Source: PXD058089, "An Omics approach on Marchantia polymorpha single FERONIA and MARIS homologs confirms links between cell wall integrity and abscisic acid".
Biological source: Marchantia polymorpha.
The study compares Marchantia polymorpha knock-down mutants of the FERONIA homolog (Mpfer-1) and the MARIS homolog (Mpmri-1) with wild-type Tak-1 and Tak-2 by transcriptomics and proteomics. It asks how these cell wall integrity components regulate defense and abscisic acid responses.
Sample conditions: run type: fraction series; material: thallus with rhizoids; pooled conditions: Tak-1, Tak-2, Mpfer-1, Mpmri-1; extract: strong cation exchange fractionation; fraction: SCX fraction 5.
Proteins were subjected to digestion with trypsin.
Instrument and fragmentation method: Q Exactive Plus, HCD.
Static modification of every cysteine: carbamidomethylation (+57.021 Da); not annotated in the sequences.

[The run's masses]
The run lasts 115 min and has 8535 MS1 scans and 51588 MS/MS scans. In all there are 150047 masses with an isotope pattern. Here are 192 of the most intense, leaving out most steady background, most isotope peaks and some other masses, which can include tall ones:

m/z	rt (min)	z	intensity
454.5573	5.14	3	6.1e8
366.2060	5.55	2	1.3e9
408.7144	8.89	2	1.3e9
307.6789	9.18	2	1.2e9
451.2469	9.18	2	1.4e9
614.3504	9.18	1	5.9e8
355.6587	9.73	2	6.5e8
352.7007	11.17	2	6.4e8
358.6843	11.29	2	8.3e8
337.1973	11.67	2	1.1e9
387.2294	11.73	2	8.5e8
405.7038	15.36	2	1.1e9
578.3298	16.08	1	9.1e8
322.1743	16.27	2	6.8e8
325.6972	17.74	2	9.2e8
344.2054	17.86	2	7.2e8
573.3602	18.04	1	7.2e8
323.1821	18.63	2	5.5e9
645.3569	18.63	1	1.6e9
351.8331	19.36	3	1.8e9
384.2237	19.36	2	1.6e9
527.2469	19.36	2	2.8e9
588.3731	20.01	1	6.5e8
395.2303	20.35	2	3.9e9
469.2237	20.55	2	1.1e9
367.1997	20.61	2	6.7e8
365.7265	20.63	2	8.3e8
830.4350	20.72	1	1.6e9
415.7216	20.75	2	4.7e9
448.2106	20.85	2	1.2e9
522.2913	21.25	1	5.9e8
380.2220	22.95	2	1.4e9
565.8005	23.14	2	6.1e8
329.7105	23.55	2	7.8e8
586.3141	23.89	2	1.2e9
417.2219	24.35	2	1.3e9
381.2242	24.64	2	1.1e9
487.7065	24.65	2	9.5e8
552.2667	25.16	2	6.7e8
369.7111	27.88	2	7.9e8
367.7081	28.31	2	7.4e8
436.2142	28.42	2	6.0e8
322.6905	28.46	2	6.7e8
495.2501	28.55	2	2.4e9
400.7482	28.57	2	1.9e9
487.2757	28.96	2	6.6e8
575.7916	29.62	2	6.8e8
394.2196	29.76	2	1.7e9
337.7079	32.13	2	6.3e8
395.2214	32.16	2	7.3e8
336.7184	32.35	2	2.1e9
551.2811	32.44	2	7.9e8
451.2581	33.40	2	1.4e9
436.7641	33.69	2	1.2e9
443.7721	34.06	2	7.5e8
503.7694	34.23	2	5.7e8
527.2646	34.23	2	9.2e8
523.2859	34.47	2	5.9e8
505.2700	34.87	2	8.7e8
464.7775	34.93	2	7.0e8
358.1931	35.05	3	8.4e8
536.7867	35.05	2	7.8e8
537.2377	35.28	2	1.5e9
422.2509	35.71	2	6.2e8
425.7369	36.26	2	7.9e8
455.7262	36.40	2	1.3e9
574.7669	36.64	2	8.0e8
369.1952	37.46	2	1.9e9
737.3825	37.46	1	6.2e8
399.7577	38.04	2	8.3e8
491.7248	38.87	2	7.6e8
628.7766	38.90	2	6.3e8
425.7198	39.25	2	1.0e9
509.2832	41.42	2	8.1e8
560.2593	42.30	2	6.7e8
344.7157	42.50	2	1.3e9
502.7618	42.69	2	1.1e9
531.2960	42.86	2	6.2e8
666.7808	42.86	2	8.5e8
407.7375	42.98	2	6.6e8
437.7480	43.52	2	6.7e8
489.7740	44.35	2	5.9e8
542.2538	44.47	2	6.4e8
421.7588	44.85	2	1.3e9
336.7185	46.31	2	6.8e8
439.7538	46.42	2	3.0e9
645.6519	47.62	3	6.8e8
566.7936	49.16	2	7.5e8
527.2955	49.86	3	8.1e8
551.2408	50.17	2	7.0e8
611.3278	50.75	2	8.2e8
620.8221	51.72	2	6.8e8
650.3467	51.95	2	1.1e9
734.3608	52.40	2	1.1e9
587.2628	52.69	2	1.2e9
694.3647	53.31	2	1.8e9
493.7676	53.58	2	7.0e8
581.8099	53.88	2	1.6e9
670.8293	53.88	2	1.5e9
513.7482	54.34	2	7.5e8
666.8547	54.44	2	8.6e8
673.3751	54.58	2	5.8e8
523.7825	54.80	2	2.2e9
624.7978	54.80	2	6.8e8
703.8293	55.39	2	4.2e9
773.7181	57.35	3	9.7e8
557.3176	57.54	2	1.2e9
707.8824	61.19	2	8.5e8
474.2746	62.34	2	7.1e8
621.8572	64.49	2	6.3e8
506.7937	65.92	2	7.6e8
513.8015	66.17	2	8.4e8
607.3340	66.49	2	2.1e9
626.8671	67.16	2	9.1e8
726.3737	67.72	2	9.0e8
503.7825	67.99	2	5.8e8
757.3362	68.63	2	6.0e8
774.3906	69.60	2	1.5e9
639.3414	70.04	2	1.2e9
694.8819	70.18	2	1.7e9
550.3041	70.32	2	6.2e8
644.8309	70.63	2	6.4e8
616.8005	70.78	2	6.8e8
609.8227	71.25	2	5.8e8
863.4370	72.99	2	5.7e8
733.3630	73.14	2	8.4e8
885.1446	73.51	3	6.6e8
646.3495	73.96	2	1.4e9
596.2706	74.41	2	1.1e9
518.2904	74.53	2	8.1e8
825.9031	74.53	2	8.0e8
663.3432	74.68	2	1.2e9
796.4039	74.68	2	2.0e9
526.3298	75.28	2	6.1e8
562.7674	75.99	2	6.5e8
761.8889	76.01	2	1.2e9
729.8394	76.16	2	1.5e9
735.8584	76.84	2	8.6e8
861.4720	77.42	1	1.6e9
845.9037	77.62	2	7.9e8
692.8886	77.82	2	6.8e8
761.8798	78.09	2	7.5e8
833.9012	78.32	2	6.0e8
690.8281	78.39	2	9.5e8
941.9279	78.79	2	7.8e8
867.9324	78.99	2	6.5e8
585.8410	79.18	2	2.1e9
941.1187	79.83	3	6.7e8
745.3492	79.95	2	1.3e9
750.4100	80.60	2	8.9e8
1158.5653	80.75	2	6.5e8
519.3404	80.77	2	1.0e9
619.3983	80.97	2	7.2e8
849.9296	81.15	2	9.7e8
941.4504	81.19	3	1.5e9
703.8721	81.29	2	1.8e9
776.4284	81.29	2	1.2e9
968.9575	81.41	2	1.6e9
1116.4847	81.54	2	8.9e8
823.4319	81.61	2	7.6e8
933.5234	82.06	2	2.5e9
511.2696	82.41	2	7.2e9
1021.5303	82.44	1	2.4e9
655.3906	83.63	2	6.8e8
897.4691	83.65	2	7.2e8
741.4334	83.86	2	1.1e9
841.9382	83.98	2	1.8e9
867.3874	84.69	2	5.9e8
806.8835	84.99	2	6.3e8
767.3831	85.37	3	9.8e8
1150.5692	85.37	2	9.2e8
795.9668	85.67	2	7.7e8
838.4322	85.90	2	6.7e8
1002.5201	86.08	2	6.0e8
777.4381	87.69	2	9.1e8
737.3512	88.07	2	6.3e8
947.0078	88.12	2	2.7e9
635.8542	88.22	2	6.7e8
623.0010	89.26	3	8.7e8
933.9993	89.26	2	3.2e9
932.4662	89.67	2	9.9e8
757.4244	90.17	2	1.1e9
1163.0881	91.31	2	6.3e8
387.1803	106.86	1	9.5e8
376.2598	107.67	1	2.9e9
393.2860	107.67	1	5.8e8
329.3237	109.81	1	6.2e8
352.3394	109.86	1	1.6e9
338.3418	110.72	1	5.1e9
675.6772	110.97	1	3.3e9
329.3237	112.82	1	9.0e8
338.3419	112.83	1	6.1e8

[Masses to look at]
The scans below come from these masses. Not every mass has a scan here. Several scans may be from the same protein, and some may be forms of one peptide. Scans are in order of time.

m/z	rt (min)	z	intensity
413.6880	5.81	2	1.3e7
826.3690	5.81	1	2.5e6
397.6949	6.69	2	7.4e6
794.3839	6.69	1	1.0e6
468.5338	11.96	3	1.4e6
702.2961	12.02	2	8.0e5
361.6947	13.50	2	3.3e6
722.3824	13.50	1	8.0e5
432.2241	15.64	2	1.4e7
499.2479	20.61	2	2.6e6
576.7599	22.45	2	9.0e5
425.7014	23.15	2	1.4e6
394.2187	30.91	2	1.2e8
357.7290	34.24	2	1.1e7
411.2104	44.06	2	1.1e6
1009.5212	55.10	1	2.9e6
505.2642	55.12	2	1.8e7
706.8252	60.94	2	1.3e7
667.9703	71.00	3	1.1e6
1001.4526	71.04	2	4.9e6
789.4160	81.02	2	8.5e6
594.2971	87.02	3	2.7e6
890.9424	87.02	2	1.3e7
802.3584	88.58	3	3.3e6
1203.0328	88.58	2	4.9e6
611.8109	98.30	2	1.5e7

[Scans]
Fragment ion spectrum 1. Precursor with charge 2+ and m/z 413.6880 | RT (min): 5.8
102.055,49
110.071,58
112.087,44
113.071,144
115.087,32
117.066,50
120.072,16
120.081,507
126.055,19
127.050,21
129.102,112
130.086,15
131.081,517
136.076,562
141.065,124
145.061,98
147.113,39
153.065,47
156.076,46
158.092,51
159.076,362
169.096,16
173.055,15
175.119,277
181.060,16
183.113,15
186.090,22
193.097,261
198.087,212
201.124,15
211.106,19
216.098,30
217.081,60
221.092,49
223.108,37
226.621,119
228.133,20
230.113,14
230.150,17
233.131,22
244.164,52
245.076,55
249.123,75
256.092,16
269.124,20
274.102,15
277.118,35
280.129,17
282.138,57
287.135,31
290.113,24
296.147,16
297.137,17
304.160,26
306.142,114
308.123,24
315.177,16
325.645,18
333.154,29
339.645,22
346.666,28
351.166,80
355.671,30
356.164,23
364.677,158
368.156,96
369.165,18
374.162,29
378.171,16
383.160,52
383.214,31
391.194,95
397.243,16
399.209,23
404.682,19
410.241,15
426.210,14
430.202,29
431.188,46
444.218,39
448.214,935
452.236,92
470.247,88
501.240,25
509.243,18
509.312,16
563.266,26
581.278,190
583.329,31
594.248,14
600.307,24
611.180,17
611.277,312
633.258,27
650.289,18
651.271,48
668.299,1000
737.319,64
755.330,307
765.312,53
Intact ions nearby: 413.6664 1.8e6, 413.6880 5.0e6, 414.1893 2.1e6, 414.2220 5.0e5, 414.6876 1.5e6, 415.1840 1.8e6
Proposed sequence: ASGYGSER 0.99
Protein: J domain-containing protein (AXG93_2189s1230, A0A176WQV3)
Annotated peaks:
102.06,imm(E)
112.09,imm(R-NH3)
117.07,internal-SG-CO
127.05,internal-SG-H2O
131.08,a2
136.08,imm(Y)
141.07,b2-H2O
145.06,internal-SG
158.09,y1-NH3
159.08,b2
175.12,y1
193.10,internal-GY-CO
198.09,b3-H2O
216.10,b3
217.08,internal-SE
221.09,internal-GY
256.09,internal-GSE-H2O
274.10,internal-GSE
287.14,y2-NH3
290.11,internal-SGY-H2O
297.14,y5-H2O++
304.16,y2
306.14,y5++
308.12,internal-SGY
325.65,y6-H2O++
369.17,y7-H2O++
378.17,y7++
391.19,y3
404.68,precursor-H2O++
430.20,y4-H2O
431.19,y4-NH3
448.21,y4
594.25,y5-NH3
611.28,y5
650.29,y6-H2O
651.27,y6-NH3
668.30,y6
737.32,y7-H2O
755.33,y7

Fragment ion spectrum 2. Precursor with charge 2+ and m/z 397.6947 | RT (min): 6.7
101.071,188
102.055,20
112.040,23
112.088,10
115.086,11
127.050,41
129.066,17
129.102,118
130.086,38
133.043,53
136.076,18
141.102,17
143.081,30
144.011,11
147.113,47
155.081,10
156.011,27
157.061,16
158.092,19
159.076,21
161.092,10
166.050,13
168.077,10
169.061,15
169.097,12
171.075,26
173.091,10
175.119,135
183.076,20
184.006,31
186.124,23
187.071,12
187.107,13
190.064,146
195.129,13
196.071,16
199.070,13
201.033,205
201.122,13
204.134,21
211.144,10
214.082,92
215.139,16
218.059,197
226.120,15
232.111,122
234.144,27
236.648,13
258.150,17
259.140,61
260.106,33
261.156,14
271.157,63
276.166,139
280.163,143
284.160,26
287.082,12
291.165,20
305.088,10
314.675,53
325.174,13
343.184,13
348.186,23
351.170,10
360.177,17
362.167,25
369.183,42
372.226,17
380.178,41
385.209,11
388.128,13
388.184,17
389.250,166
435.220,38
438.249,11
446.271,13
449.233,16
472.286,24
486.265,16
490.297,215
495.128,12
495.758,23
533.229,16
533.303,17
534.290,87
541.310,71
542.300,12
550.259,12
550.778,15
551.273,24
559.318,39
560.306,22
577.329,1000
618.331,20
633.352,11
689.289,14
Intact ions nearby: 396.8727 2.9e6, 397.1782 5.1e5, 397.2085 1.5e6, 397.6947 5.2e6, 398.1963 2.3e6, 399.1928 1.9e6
Proposed sequence: GCSTITR 0.98
Protein: Rapid ALkalinization Factor (AXG93_1504s1260, A0A176VR07)
Annotated peaks:
112.09,imm(R-NH3)
133.04,imm(C(cam))
158.09,y1-NH3
175.12,y1
190.06,a2
215.14,internal-TI
218.06,b2
236.65,y4-H2O++
259.14,y2-NH3
276.17,y2
280.16,y5-H2O++
287.08,b3-H2O
305.09,b3
360.18,y6-H2O++
369.18,y6++
372.23,y3-NH3
388.13,b4-H2O
389.25,y3
472.29,y4-H2O
490.30,y4
559.32,y5-H2O
560.31,y5-NH3
577.33,y5

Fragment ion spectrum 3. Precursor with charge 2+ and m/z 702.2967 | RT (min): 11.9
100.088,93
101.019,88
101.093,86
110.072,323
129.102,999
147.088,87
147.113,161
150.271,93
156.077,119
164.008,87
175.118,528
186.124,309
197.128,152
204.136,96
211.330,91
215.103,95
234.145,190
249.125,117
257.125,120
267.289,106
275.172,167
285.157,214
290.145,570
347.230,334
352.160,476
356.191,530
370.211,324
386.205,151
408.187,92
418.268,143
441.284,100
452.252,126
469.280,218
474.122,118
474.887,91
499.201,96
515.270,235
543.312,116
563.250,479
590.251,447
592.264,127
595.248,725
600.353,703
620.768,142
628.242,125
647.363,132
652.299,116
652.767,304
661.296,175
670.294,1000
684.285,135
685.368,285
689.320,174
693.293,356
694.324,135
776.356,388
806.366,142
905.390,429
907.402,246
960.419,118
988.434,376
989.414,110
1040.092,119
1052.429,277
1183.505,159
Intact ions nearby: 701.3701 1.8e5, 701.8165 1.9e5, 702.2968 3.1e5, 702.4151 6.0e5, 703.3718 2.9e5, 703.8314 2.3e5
Proposed sequence: VDHM[+15.9949]ESVGQDDR 0.99
Protein: J domain-containing protein (AXG93_2189s1230, A0A176WQV3)
Annotated peaks:
110.07,imm(H)
175.12,y1
215.10,b2
285.16,internal-VGQ
290.15,y2
352.16,b3
499.20,b4
563.25,y10-CH4SO++
590.25,y5
595.25,y10++
628.24,b5
652.77,y11++
670.29,precursor-CH4SO++
689.32,y6
693.29,precursor-H2O++
776.36,y7
905.39,y8
988.43,y9-CH4SO
1052.43,y9

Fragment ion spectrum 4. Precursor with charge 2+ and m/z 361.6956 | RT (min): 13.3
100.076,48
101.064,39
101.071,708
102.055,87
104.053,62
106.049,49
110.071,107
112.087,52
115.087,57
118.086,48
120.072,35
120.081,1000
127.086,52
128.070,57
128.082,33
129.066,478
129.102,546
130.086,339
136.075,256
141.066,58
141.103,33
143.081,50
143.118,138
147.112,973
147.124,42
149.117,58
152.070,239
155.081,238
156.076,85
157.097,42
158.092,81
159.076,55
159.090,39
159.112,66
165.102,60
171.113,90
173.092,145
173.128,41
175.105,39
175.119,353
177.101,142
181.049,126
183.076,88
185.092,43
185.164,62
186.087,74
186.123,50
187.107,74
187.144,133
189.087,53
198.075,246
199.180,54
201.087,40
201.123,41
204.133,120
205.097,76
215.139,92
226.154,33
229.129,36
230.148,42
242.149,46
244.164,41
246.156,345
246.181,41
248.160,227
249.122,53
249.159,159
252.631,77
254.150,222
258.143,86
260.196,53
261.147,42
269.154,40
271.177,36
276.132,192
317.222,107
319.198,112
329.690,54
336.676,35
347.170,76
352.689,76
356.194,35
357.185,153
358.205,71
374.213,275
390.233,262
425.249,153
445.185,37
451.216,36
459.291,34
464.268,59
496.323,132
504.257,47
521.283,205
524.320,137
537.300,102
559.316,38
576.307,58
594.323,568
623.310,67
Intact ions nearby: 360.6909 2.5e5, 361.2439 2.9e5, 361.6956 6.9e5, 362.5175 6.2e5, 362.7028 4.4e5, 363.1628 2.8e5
Proposed sequence: GAGFAATK 0.85
Protein: Kri1-like C-terminal domain-containing protein (AXG93_1964s1010, A0A176VV26)
Annotated peaks:
101.07,a2
120.08,imm(F)
129.07,b2
129.10,y1-H2O
130.09,y1-NH3
147.11,y1
158.09,a3
186.09,b3
187.11,y4-NH3++
230.15,y2-H2O
248.16,y2
269.15,y5++
276.13,internal-AGF
319.20,y3
347.17,internal-AGFA
352.69,precursor-H2O++
390.23,y4
537.30,y5
576.31,y6-H2O
594.32,y6

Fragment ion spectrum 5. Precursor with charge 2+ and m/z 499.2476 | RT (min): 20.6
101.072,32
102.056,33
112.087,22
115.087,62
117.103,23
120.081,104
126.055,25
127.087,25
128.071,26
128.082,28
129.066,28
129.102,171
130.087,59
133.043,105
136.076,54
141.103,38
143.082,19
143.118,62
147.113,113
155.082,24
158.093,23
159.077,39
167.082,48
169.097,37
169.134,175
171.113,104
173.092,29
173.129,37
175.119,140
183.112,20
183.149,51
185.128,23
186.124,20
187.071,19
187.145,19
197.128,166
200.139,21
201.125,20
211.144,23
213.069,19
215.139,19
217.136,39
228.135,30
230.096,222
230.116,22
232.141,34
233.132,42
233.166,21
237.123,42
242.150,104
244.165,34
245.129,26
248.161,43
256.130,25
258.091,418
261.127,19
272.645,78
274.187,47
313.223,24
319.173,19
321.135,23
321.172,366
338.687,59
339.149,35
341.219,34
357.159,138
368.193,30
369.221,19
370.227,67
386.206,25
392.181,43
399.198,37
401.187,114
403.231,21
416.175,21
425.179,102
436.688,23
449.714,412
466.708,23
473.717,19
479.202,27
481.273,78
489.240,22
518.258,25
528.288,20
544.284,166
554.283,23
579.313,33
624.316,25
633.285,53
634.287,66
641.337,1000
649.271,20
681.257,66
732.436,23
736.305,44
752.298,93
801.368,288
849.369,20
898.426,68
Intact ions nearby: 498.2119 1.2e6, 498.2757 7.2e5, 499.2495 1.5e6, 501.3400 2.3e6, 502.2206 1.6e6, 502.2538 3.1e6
Proposed sequence: VPCPPQSGR 0.99
Protein: Rapid ALkalinization Factor (AXG93_1504s1260, A0A176VR07)
Annotated peaks:
101.07,imm(Q)
112.09,imm(R-NH3)
133.04,imm(C(cam))
158.09,y1-NH3
169.13,a2
175.12,y1
197.13,b2
230.10,internal-PC-CO
232.14,y2
258.09,internal-PC
272.65,y5++
319.17,y3
321.17,y6++
339.15,b3-H2O
357.16,b3
392.18,y7-H2O++
401.19,y7++
449.71,y8++
544.28,y5
624.32,y6-NH3
641.34,y6
801.37,y7
898.43,y8

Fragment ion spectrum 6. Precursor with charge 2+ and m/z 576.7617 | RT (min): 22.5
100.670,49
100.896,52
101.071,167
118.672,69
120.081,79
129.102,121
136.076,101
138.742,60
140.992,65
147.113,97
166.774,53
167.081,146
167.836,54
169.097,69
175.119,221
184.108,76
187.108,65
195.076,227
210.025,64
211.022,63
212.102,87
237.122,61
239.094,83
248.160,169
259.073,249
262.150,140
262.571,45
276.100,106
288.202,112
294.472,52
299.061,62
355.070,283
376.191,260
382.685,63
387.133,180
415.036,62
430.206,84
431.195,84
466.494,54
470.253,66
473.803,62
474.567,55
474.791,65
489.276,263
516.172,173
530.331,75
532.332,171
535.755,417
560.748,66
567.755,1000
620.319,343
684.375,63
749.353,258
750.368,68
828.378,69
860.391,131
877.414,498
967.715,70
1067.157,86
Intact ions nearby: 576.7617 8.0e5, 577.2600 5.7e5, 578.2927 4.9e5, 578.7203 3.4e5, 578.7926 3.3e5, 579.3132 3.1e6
Proposed sequence: QM[+15.9949]QEMLNSR 0.99
Protein: non-specific serine/threonine protein kinase (AXG93_723s1140, A0A176VD17)
Annotated peaks:
101.07,a1
175.12,y1
212.10,b2-CH4SO
259.07,b2-NH3
262.15,y2
276.10,b2
376.19,y3
387.13,b3-NH3
430.21,y7-H2O++
489.28,y4
516.17,b4-NH3
567.76,precursor-H2O++
620.32,y5
749.35,y6
860.39,y7-NH3
877.41,y7

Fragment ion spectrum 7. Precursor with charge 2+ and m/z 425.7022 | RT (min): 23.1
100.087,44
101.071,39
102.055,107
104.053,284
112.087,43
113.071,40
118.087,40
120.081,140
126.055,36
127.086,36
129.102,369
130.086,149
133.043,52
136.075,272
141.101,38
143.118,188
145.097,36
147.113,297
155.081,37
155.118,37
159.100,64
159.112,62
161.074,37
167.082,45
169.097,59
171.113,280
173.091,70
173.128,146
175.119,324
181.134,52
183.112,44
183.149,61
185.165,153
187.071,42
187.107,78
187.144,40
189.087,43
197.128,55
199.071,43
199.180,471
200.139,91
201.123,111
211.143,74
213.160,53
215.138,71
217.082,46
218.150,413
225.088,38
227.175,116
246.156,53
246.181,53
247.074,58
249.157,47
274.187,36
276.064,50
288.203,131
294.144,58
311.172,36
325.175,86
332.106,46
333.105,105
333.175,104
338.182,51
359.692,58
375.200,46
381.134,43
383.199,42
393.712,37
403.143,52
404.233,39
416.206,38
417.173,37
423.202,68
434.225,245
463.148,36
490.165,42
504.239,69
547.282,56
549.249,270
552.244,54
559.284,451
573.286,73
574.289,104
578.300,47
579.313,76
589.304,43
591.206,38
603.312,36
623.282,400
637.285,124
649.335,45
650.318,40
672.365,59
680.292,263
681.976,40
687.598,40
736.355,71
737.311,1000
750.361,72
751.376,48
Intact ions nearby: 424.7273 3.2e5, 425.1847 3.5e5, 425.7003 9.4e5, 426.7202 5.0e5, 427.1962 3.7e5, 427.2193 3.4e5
Proposed sequence: LGMDTDAK 0.99
Protein: non-specific serine/threonine protein kinase (AXG93_723s1140, A0A176VD17)
Annotated peaks:
104.05,imm(M)
129.10,y1-H2O
130.09,y1-NH3
143.12,a2
147.11,y1
171.11,b2
200.14,y2-H2O
201.12,y2-NH3
218.15,y2
332.11,internal-DTD
333.18,y3
403.14,internal-DTDA
434.23,y4
463.15,internal-MDTD
549.25,y5
680.29,y6
737.31,y7

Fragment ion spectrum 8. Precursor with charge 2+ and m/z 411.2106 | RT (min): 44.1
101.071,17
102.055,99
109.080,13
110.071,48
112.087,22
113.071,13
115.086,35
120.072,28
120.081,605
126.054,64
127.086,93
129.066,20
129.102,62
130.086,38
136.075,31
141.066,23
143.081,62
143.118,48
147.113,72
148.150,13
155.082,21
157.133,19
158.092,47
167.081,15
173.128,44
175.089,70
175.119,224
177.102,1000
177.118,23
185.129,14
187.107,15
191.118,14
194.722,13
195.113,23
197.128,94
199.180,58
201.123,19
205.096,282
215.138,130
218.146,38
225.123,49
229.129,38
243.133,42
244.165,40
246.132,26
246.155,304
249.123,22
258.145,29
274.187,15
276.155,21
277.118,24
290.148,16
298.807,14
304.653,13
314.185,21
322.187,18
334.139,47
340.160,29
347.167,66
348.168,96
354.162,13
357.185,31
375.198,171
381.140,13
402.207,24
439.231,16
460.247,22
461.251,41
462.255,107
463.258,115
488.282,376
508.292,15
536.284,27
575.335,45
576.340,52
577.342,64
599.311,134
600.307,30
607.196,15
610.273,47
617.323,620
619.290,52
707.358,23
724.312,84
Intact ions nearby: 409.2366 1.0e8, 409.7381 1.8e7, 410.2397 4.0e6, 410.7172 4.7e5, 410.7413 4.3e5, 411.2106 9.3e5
Proposed sequence: GFELEAR 0.99
Protein: non-specific serine/threonine protein kinase (AXG93_723s1140, A0A176VD17)
Annotated peaks:
102.06,imm(E)
112.09,imm(R-NH3)
120.08,imm(F)
158.09,y1-NH3
175.12,y1
177.10,a2
205.10,b2
215.14,internal-EL-CO
225.12,internal-EL-H2O
229.13,y2-NH3
243.13,internal-EL
246.16,y2
249.12,internal-FE-CO
277.12,internal-FE
334.14,b3
357.19,y3-H2O
375.20,y3
402.21,precursor-H2O++
488.28,y4
599.31,y5-H2O
617.32,y5

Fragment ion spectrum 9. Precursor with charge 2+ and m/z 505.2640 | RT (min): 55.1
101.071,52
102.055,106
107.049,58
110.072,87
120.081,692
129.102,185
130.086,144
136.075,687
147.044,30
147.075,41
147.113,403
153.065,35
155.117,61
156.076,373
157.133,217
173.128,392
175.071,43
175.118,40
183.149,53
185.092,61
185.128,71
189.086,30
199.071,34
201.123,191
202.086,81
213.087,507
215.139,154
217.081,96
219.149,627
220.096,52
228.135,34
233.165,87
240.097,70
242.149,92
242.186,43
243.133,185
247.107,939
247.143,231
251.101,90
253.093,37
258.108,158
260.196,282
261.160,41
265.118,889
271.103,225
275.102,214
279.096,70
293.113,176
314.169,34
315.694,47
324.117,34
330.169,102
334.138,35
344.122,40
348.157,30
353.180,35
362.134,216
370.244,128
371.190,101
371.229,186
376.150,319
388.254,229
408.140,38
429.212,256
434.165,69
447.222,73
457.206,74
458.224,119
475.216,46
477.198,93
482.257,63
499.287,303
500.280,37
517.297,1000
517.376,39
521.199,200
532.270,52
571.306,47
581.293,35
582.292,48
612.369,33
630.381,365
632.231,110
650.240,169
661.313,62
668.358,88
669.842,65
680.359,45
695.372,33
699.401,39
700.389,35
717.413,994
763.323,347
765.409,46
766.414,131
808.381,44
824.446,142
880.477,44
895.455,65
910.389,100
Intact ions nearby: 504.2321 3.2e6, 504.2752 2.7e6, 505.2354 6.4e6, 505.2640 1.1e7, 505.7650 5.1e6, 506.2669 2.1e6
Proposed sequence: EYSLEQLK 0.99
Protein: non-specific serine/threonine protein kinase (AXG93_723s1140, A0A176VD17)
Annotated peaks:
101.07,imm(Q)
102.06,a1
129.10,y1-H2O
130.09,y1-NH3
136.08,imm(Y)
147.11,y1
242.19,y2-H2O
260.20,y2
265.12,a2
275.10,b2-H2O
293.11,b2
315.69,y5++
353.18,internal-LEQ-H2O
362.13,b3-H2O
370.24,y3-H2O
371.19,internal-LEQ
371.23,y3-NH3
388.25,y3
458.22,internal-SLEQ
475.22,b4-H2O
499.29,y4-H2O
517.30,y4
612.37,y5-H2O
630.38,y5
699.40,y6-H2O
700.39,y6-NH3
717.41,y6
880.48,y7

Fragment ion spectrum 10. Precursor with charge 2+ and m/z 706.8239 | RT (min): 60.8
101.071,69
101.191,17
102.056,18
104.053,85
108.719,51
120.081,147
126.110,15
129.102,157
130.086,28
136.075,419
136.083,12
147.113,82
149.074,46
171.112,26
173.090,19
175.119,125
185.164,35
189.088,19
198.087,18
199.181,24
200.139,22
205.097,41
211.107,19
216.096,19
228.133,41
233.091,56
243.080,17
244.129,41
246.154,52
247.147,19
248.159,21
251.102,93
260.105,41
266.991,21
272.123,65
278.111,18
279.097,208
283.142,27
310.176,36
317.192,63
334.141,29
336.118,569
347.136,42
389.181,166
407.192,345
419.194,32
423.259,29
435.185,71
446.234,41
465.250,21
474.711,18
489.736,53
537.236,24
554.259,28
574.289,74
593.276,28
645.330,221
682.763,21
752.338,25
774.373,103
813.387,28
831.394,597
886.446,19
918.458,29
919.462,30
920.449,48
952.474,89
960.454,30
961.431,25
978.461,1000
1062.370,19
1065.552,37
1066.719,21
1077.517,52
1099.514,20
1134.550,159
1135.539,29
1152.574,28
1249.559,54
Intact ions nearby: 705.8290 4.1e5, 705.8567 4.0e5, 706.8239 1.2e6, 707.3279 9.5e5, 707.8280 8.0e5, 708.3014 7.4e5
Proposed sequence: YDGVFGEAQEAAR 0.99
Protein: J domain-containing protein (AXG93_2189s1230, A0A176WQV3)
Annotated peaks:
101.07,imm(Q)
102.06,imm(E)
120.08,imm(F)
136.08,imm(Y)
175.12,y1
205.10,internal-FG
246.15,y2
251.10,a2
272.12,internal-DGV
279.10,b2
317.19,y3
334.14,internal-FGE
336.12,b3
407.19,y8-H2O++
419.19,internal-DGVF
435.19,b4
446.23,y4
489.74,y9++
574.29,y5
645.33,y6
774.37,y7
813.39,y8-H2O
831.39,y8
960.45,y9-H2O
961.43,y9-NH3
978.46,y9
1134.55,y11

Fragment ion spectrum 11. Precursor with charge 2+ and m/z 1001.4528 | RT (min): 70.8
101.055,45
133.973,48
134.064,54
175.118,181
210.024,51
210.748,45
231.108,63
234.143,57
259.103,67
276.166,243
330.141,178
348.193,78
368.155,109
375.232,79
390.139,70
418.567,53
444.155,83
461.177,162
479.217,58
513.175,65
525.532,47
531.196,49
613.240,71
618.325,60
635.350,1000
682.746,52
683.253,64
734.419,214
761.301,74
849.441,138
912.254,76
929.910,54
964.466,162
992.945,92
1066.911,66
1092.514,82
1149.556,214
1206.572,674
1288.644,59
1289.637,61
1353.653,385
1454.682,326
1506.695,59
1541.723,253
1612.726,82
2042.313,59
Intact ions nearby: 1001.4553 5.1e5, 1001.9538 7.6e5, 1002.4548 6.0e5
Proposed sequence: MSGNASTFGGQDDVPYVTR 0.99
Protein: J domain-containing protein (AXG93_2189s1230, A0A176WQV3)
Annotated peaks:
175.12,y1
259.10,internal-SGN
276.17,y2
330.14,internal-SGNA
375.23,y3
390.14,b4
444.16,b5-NH3
461.18,b5
531.20,b6-NH3
618.33,y5-NH3
635.35,y5
734.42,y6
849.44,y7
964.47,y8
992.95,precursor-NH3++
1092.51,y9
1149.56,y10
1206.57,y11
1353.65,y12
1454.68,y13
1541.72,y14

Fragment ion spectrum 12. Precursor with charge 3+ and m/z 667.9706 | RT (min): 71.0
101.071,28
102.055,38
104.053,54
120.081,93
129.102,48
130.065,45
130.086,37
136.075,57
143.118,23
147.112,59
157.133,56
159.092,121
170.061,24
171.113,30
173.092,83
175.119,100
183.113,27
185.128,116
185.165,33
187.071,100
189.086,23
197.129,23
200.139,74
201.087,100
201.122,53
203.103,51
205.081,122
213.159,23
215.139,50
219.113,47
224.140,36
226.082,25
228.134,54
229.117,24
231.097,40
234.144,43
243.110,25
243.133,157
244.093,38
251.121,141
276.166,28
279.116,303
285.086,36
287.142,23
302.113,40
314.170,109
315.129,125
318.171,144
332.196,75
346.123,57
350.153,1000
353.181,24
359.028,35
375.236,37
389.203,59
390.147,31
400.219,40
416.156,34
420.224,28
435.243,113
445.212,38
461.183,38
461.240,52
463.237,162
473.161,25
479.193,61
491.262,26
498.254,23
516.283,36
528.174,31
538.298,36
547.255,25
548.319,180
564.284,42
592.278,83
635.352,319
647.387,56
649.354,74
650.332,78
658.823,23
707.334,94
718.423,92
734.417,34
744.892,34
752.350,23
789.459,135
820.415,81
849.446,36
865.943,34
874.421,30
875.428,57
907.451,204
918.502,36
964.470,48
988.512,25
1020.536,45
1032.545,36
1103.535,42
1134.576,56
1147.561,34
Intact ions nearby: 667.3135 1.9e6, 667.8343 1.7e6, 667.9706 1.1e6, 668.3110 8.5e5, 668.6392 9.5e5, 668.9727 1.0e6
The same neutral mass as scan 11, in a different charge state and at about the same time. Recurring here: that scan's b5, y1, y2, y3, y5, y6, y7 and y8.
Proposed sequence: MSGNASTFGGQDDVPYVTR 0.90
Protein: J domain-containing protein (AXG93_2189s1230, A0A176WQV3)
Annotated peaks:
101.07,imm(Q)
104.05,imm(M)
120.08,imm(F)
136.08,imm(Y)
175.12,y1
276.17,y2
375.24,y3
390.15,b4
461.18,b5
538.30,y4
635.35,y5
734.42,y6
849.45,y7
964.47,y8

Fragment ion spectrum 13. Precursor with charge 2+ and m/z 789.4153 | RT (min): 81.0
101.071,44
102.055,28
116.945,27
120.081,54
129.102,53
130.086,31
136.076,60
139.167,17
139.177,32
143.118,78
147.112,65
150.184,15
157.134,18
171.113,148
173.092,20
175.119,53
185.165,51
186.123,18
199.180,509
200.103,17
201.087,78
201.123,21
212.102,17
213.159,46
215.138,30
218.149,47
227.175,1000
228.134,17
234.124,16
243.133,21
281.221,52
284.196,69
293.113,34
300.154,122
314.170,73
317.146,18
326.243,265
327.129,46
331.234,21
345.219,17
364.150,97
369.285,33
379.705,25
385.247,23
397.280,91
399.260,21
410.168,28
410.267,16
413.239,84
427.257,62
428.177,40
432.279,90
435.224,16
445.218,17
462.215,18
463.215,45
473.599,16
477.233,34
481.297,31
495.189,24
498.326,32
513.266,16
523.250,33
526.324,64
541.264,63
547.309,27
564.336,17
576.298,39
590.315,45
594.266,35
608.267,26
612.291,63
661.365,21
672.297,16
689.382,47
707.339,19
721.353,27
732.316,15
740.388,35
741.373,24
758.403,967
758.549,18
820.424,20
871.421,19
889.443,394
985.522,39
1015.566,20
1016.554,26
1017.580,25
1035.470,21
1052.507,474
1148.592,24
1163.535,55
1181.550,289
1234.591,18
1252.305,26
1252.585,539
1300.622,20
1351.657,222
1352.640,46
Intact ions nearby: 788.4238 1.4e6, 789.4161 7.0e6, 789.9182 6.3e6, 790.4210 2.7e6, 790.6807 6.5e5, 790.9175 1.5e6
Proposed sequence: LLVAEYMPNDTLAK 0.99
Protein: non-specific serine/threonine protein kinase (AXG93_723s1140, A0A176VD17)
Annotated peaks:
102.06,imm(E)
129.10,y1-H2O
130.09,y1-NH3
136.08,imm(Y)
143.12,internal-VA-CO
147.11,y1
171.11,internal-VA
173.09,internal-AE-CO
185.17,internal-LV-CO
199.18,a2
201.09,internal-AE
201.12,y2-NH3
212.10,internal-PN
213.16,internal-LV
215.14,internal-TL
218.15,y2
227.18,b2
284.20,internal-LVA
293.11,internal-EY
300.15,internal-VAE
326.24,b3
327.13,internal-PND
331.23,y3
364.15,internal-AEY
369.29,a4
379.71,y7++
397.28,b4
413.24,internal-LVAE
428.18,internal-PNDT
432.28,y4
463.22,internal-VAEY
495.19,internal-AEYM
498.33,a5
526.32,b5
541.26,internal-PNDTL
547.31,y5
689.38,b6
740.39,y7-H2O
741.37,y7-NH3
758.40,y7
820.42,b7
889.44,y8
1035.47,y9-NH3
1052.51,y9
1163.54,y10-H2O
1181.55,y10
1252.59,y11
1351.66,y12

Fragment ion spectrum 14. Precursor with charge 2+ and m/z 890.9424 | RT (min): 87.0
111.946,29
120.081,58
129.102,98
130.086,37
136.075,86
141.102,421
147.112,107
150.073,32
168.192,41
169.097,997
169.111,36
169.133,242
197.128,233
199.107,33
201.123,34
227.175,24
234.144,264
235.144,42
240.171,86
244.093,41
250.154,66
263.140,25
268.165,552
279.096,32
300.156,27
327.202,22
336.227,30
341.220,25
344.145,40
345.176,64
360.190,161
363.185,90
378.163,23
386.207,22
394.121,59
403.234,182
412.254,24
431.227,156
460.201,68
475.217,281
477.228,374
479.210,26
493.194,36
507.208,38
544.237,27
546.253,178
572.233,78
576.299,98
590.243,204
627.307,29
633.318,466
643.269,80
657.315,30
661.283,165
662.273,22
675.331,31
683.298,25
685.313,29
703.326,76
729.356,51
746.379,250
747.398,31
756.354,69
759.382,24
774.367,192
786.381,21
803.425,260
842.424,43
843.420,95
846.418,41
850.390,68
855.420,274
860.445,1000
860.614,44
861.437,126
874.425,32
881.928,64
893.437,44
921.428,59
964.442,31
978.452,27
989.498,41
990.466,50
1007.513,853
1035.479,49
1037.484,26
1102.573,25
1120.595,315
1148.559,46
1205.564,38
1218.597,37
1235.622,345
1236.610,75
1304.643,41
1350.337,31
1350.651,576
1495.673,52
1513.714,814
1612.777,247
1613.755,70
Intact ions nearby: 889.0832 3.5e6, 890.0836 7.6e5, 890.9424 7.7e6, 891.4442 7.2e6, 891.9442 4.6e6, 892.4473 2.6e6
Proposed sequence: APVYDDLFGGLGVNESK 0.99
Protein: J domain-containing protein (AXG93_2189s1230, A0A176WQV3)
Annotated peaks:
120.08,imm(F)
129.10,y1-H2O
130.09,y1-NH3
136.08,imm(Y)
141.10,a2
147.11,y1
169.10,b2
169.13,internal-PV-CO
197.13,internal-PV
234.14,y2
235.14,internal-VY-CO
240.17,a3
244.09,internal-NE
250.15,b3-H2O
263.14,internal-VY
268.17,b3
279.10,internal-YD
327.20,internal-GLGV
344.15,internal-DDL
345.18,y3-H2O
360.19,internal-PVY
363.19,y3
378.16,internal-VYD
394.12,internal-YDD
403.23,a4
431.23,b4
460.20,y4-NH3
475.22,internal-PVYD
477.23,y4
493.19,internal-VYDD
507.21,internal-YDDL
546.25,b5
576.30,y5
590.24,internal-PVYDD
633.32,y6
643.27,b6-H2O
661.28,b6
703.33,internal-PVYDDL
756.35,b7-H2O
774.37,b7
803.43,y8
843.42,y9-NH3
846.42,y16-H2O++
855.42,y16++
860.45,y9
881.93,precursor-H2O++
893.44,a8
921.43,b8
978.45,b9
989.50,y10-H2O
1007.51,y10
1035.48,b10
1120.60,y11
1148.56,b11
1218.60,y12-NH3
1235.62,y12
1304.64,b13
1350.65,y13
1513.71,y14
1612.78,y15

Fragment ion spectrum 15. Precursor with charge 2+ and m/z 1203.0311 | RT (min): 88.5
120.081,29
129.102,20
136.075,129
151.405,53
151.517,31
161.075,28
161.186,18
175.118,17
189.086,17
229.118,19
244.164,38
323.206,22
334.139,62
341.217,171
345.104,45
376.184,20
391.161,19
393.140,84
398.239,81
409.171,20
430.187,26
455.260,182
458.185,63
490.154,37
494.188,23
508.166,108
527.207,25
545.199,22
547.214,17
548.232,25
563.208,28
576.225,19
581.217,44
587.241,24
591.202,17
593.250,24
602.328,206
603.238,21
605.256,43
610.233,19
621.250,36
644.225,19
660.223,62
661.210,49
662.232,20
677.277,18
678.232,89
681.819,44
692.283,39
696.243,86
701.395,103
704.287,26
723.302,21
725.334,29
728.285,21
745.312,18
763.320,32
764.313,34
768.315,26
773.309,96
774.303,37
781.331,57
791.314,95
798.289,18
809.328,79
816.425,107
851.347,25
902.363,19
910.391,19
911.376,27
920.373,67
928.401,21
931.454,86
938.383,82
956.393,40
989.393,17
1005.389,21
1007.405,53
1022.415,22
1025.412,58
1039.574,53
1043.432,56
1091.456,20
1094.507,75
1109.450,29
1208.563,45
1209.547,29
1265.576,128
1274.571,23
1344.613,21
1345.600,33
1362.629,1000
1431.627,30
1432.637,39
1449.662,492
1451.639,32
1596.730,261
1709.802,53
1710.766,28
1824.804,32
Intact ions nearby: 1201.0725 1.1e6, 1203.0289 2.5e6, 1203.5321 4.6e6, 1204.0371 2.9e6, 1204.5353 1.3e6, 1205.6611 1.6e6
Proposed sequence: STYGGDDLFSPGNYDDVFGGPPK 0.99
Protein: J domain-containing protein (AXG93_2189s1230, A0A176WQV3)
Annotated peaks:
120.08,imm(F)
129.10,y1-H2O
136.08,imm(Y)
189.09,b2
229.12,internal-DL
244.16,y2
323.21,y3-H2O
334.14,b3-H2O
341.22,y3
345.10,internal-GGDD
376.18,internal-DLF
391.16,b4-H2O
393.14,internal-NYD
398.24,y4
409.17,b4
455.26,y5
508.17,internal-NYDD
547.21,internal-PGNYD
563.21,b6-H2O
581.22,b6
602.33,y6
678.23,b7-H2O
681.82,y13++
696.24,b7
701.40,y7
725.33,y14++
781.33,a8
791.31,b8-H2O
809.33,b8
816.43,y8
928.40,a9
931.45,y9
938.38,b9-H2O
956.39,b9
1025.41,b10-H2O
1043.43,b10
1094.51,y10
1208.56,y11
1265.58,y12
1344.61,y13-H2O
1345.60,y13-NH3
1362.63,y13
1432.64,y14-NH3
1449.66,y14
1596.73,y15
1709.80,y16

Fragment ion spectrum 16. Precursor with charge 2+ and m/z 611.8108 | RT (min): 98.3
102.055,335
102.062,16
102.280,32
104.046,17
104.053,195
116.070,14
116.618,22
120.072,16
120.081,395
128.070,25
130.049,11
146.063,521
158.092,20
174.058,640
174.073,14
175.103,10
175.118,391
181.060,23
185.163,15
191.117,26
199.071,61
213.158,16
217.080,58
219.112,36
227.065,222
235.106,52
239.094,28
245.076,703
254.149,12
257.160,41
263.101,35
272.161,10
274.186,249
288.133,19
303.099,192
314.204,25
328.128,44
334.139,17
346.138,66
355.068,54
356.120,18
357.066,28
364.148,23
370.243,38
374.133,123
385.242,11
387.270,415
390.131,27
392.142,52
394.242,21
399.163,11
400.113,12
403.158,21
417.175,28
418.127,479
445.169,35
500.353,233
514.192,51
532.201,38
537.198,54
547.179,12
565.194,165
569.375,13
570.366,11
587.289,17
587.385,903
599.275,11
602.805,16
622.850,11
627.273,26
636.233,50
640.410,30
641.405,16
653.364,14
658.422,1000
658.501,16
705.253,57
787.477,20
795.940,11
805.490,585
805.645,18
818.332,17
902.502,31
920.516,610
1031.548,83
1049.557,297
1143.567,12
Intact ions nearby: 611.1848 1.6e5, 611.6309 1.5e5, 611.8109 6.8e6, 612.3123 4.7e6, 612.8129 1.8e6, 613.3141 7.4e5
Proposed sequence: [+42.0106]-MEDFASILVR 0.99
Protein: J domain-containing protein (AXG93_2189s1230, A0A176WQV3)
Annotated peaks:
102.06,imm(E)
104.05,imm(M)
120.08,imm(F)
146.06,a1
158.09,y1-NH3
174.06,b1
175.12,y1
185.16,internal-LV-CO
191.12,internal-FA-CO
213.16,internal-LV
217.08,internal-ED-CO
219.11,internal-FA
227.07,internal-ED-H2O
235.11,internal-DF-CO
245.08,internal-ED
254.15,internal-ASI-H2O
257.16,y2-NH3
263.10,internal-DF
272.16,internal-ASI
274.19,y2
303.10,b2
314.20,internal-SIL
334.14,internal-DFA
370.24,y3-NH3
374.13,internal-EDF-H2O
385.24,internal-ASIL
387.27,y3
390.13,a3
392.14,internal-EDF
394.24,y7-H2O++
400.11,b3-H2O
418.13,b3
500.35,y4
537.20,a4
547.18,b4-H2O
565.19,b4
569.38,y5-H2O
587.39,y5
602.81,precursor-H2O++
636.23,b5
640.41,y6-H2O
658.42,y6
705.25,b6-H2O
787.48,y7-H2O
805.49,y7
818.33,b7-H2O
902.50,y8-H2O
920.52,y8
1031.55,y9-H2O
1049.56,y9

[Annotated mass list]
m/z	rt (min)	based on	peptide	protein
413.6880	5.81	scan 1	ASGYGSER	J domain-containing protein (A0A176WQV3)
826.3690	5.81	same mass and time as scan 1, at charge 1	ASGYGSER	J domain-containing protein (A0A176WQV3)
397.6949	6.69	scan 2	GCSTITR	Rapid ALkalinization Factor (A0A176VR07)
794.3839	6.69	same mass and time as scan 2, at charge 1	GCSTITR	Rapid ALkalinization Factor (A0A176VR07)
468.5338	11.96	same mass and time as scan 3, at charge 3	VDHM[+15.9949]ESVGQDDR	J domain-containing protein (A0A176WQV3)
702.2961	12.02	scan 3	VDHM[+15.9949]ESVGQDDR	J domain-containing protein (A0A176WQV3)
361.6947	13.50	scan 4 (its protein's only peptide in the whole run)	GAGFAATK	Kri1-like C-terminal domain-containing protein (A0A176VV26) (rests on one peptide)
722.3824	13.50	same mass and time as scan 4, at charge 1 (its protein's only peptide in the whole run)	GAGFAATK	Kri1-like C-terminal domain-containing protein (A0A176VV26) (rests on one peptide)
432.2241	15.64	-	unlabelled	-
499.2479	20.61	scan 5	VPCPPQSGR	Rapid ALkalinization Factor (A0A176VR07)
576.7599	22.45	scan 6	QM[+15.9949]QEMLNSR	non-specific serine/threonine protein kinase (A0A176VD17)
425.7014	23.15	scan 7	LGMDTDAK	non-specific serine/threonine protein kinase (A0A176VD17)
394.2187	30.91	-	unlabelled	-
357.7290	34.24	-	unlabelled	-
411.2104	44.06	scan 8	GFELEAR	non-specific serine/threonine protein kinase (A0A176VD17)
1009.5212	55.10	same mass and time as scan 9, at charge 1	EYSLEQLK	non-specific serine/threonine protein kinase (A0A176VD17)
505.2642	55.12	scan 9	EYSLEQLK	non-specific serine/threonine protein kinase (A0A176VD17)
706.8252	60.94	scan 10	YDGVFGEAQEAAR	J domain-containing protein (A0A176WQV3)
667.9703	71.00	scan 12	MSGNASTFGGQDDVPYVTR	J domain-containing protein (A0A176WQV3)
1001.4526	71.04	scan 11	MSGNASTFGGQDDVPYVTR	J domain-containing protein (A0A176WQV3)
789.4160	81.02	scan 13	LLVAEYMPNDTLAK	non-specific serine/threonine protein kinase (A0A176VD17)
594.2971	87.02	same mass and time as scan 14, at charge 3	APVYDDLFGGLGVNESK	J domain-containing protein (A0A176WQV3)
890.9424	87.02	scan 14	APVYDDLFGGLGVNESK	J domain-containing protein (A0A176WQV3)
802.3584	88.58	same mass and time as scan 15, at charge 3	STYGGDDLFSPGNYDDVFGGPPK	J domain-containing protein (A0A176WQV3)
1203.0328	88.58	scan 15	STYGGDDLFSPGNYDDVFGGPPK	J domain-containing protein (A0A176WQV3)
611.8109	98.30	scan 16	[+42.0106]-MEDFASILVR	J domain-containing protein (A0A176WQV3)

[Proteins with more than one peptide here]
- Scans 1, 3, 10, 11, 12, 14, 15 and 16: 7 peptides of J domain-containing protein (AXG93_2189s1230, A0A176WQV3). These scans cover residues 33-42, 69-76, 83-101, 112-134, 142-171 and 457-468 of its 949 residues.
- Scans 2 and 5: 2 peptides of Rapid ALkalinization Factor (AXG93_1504s1260, A0A176VR07). These scans cover residues 259-267 and 287-293 of its 298 residues.
- Scans 6, 7, 8, 9 and 13: 5 peptides of non-specific serine/threonine protein kinase (AXG93_723s1140, A0A176VD17). These scans cover residues 42-49, 98-104, 128-141, 379-387 and 465-472 of its 490 residues.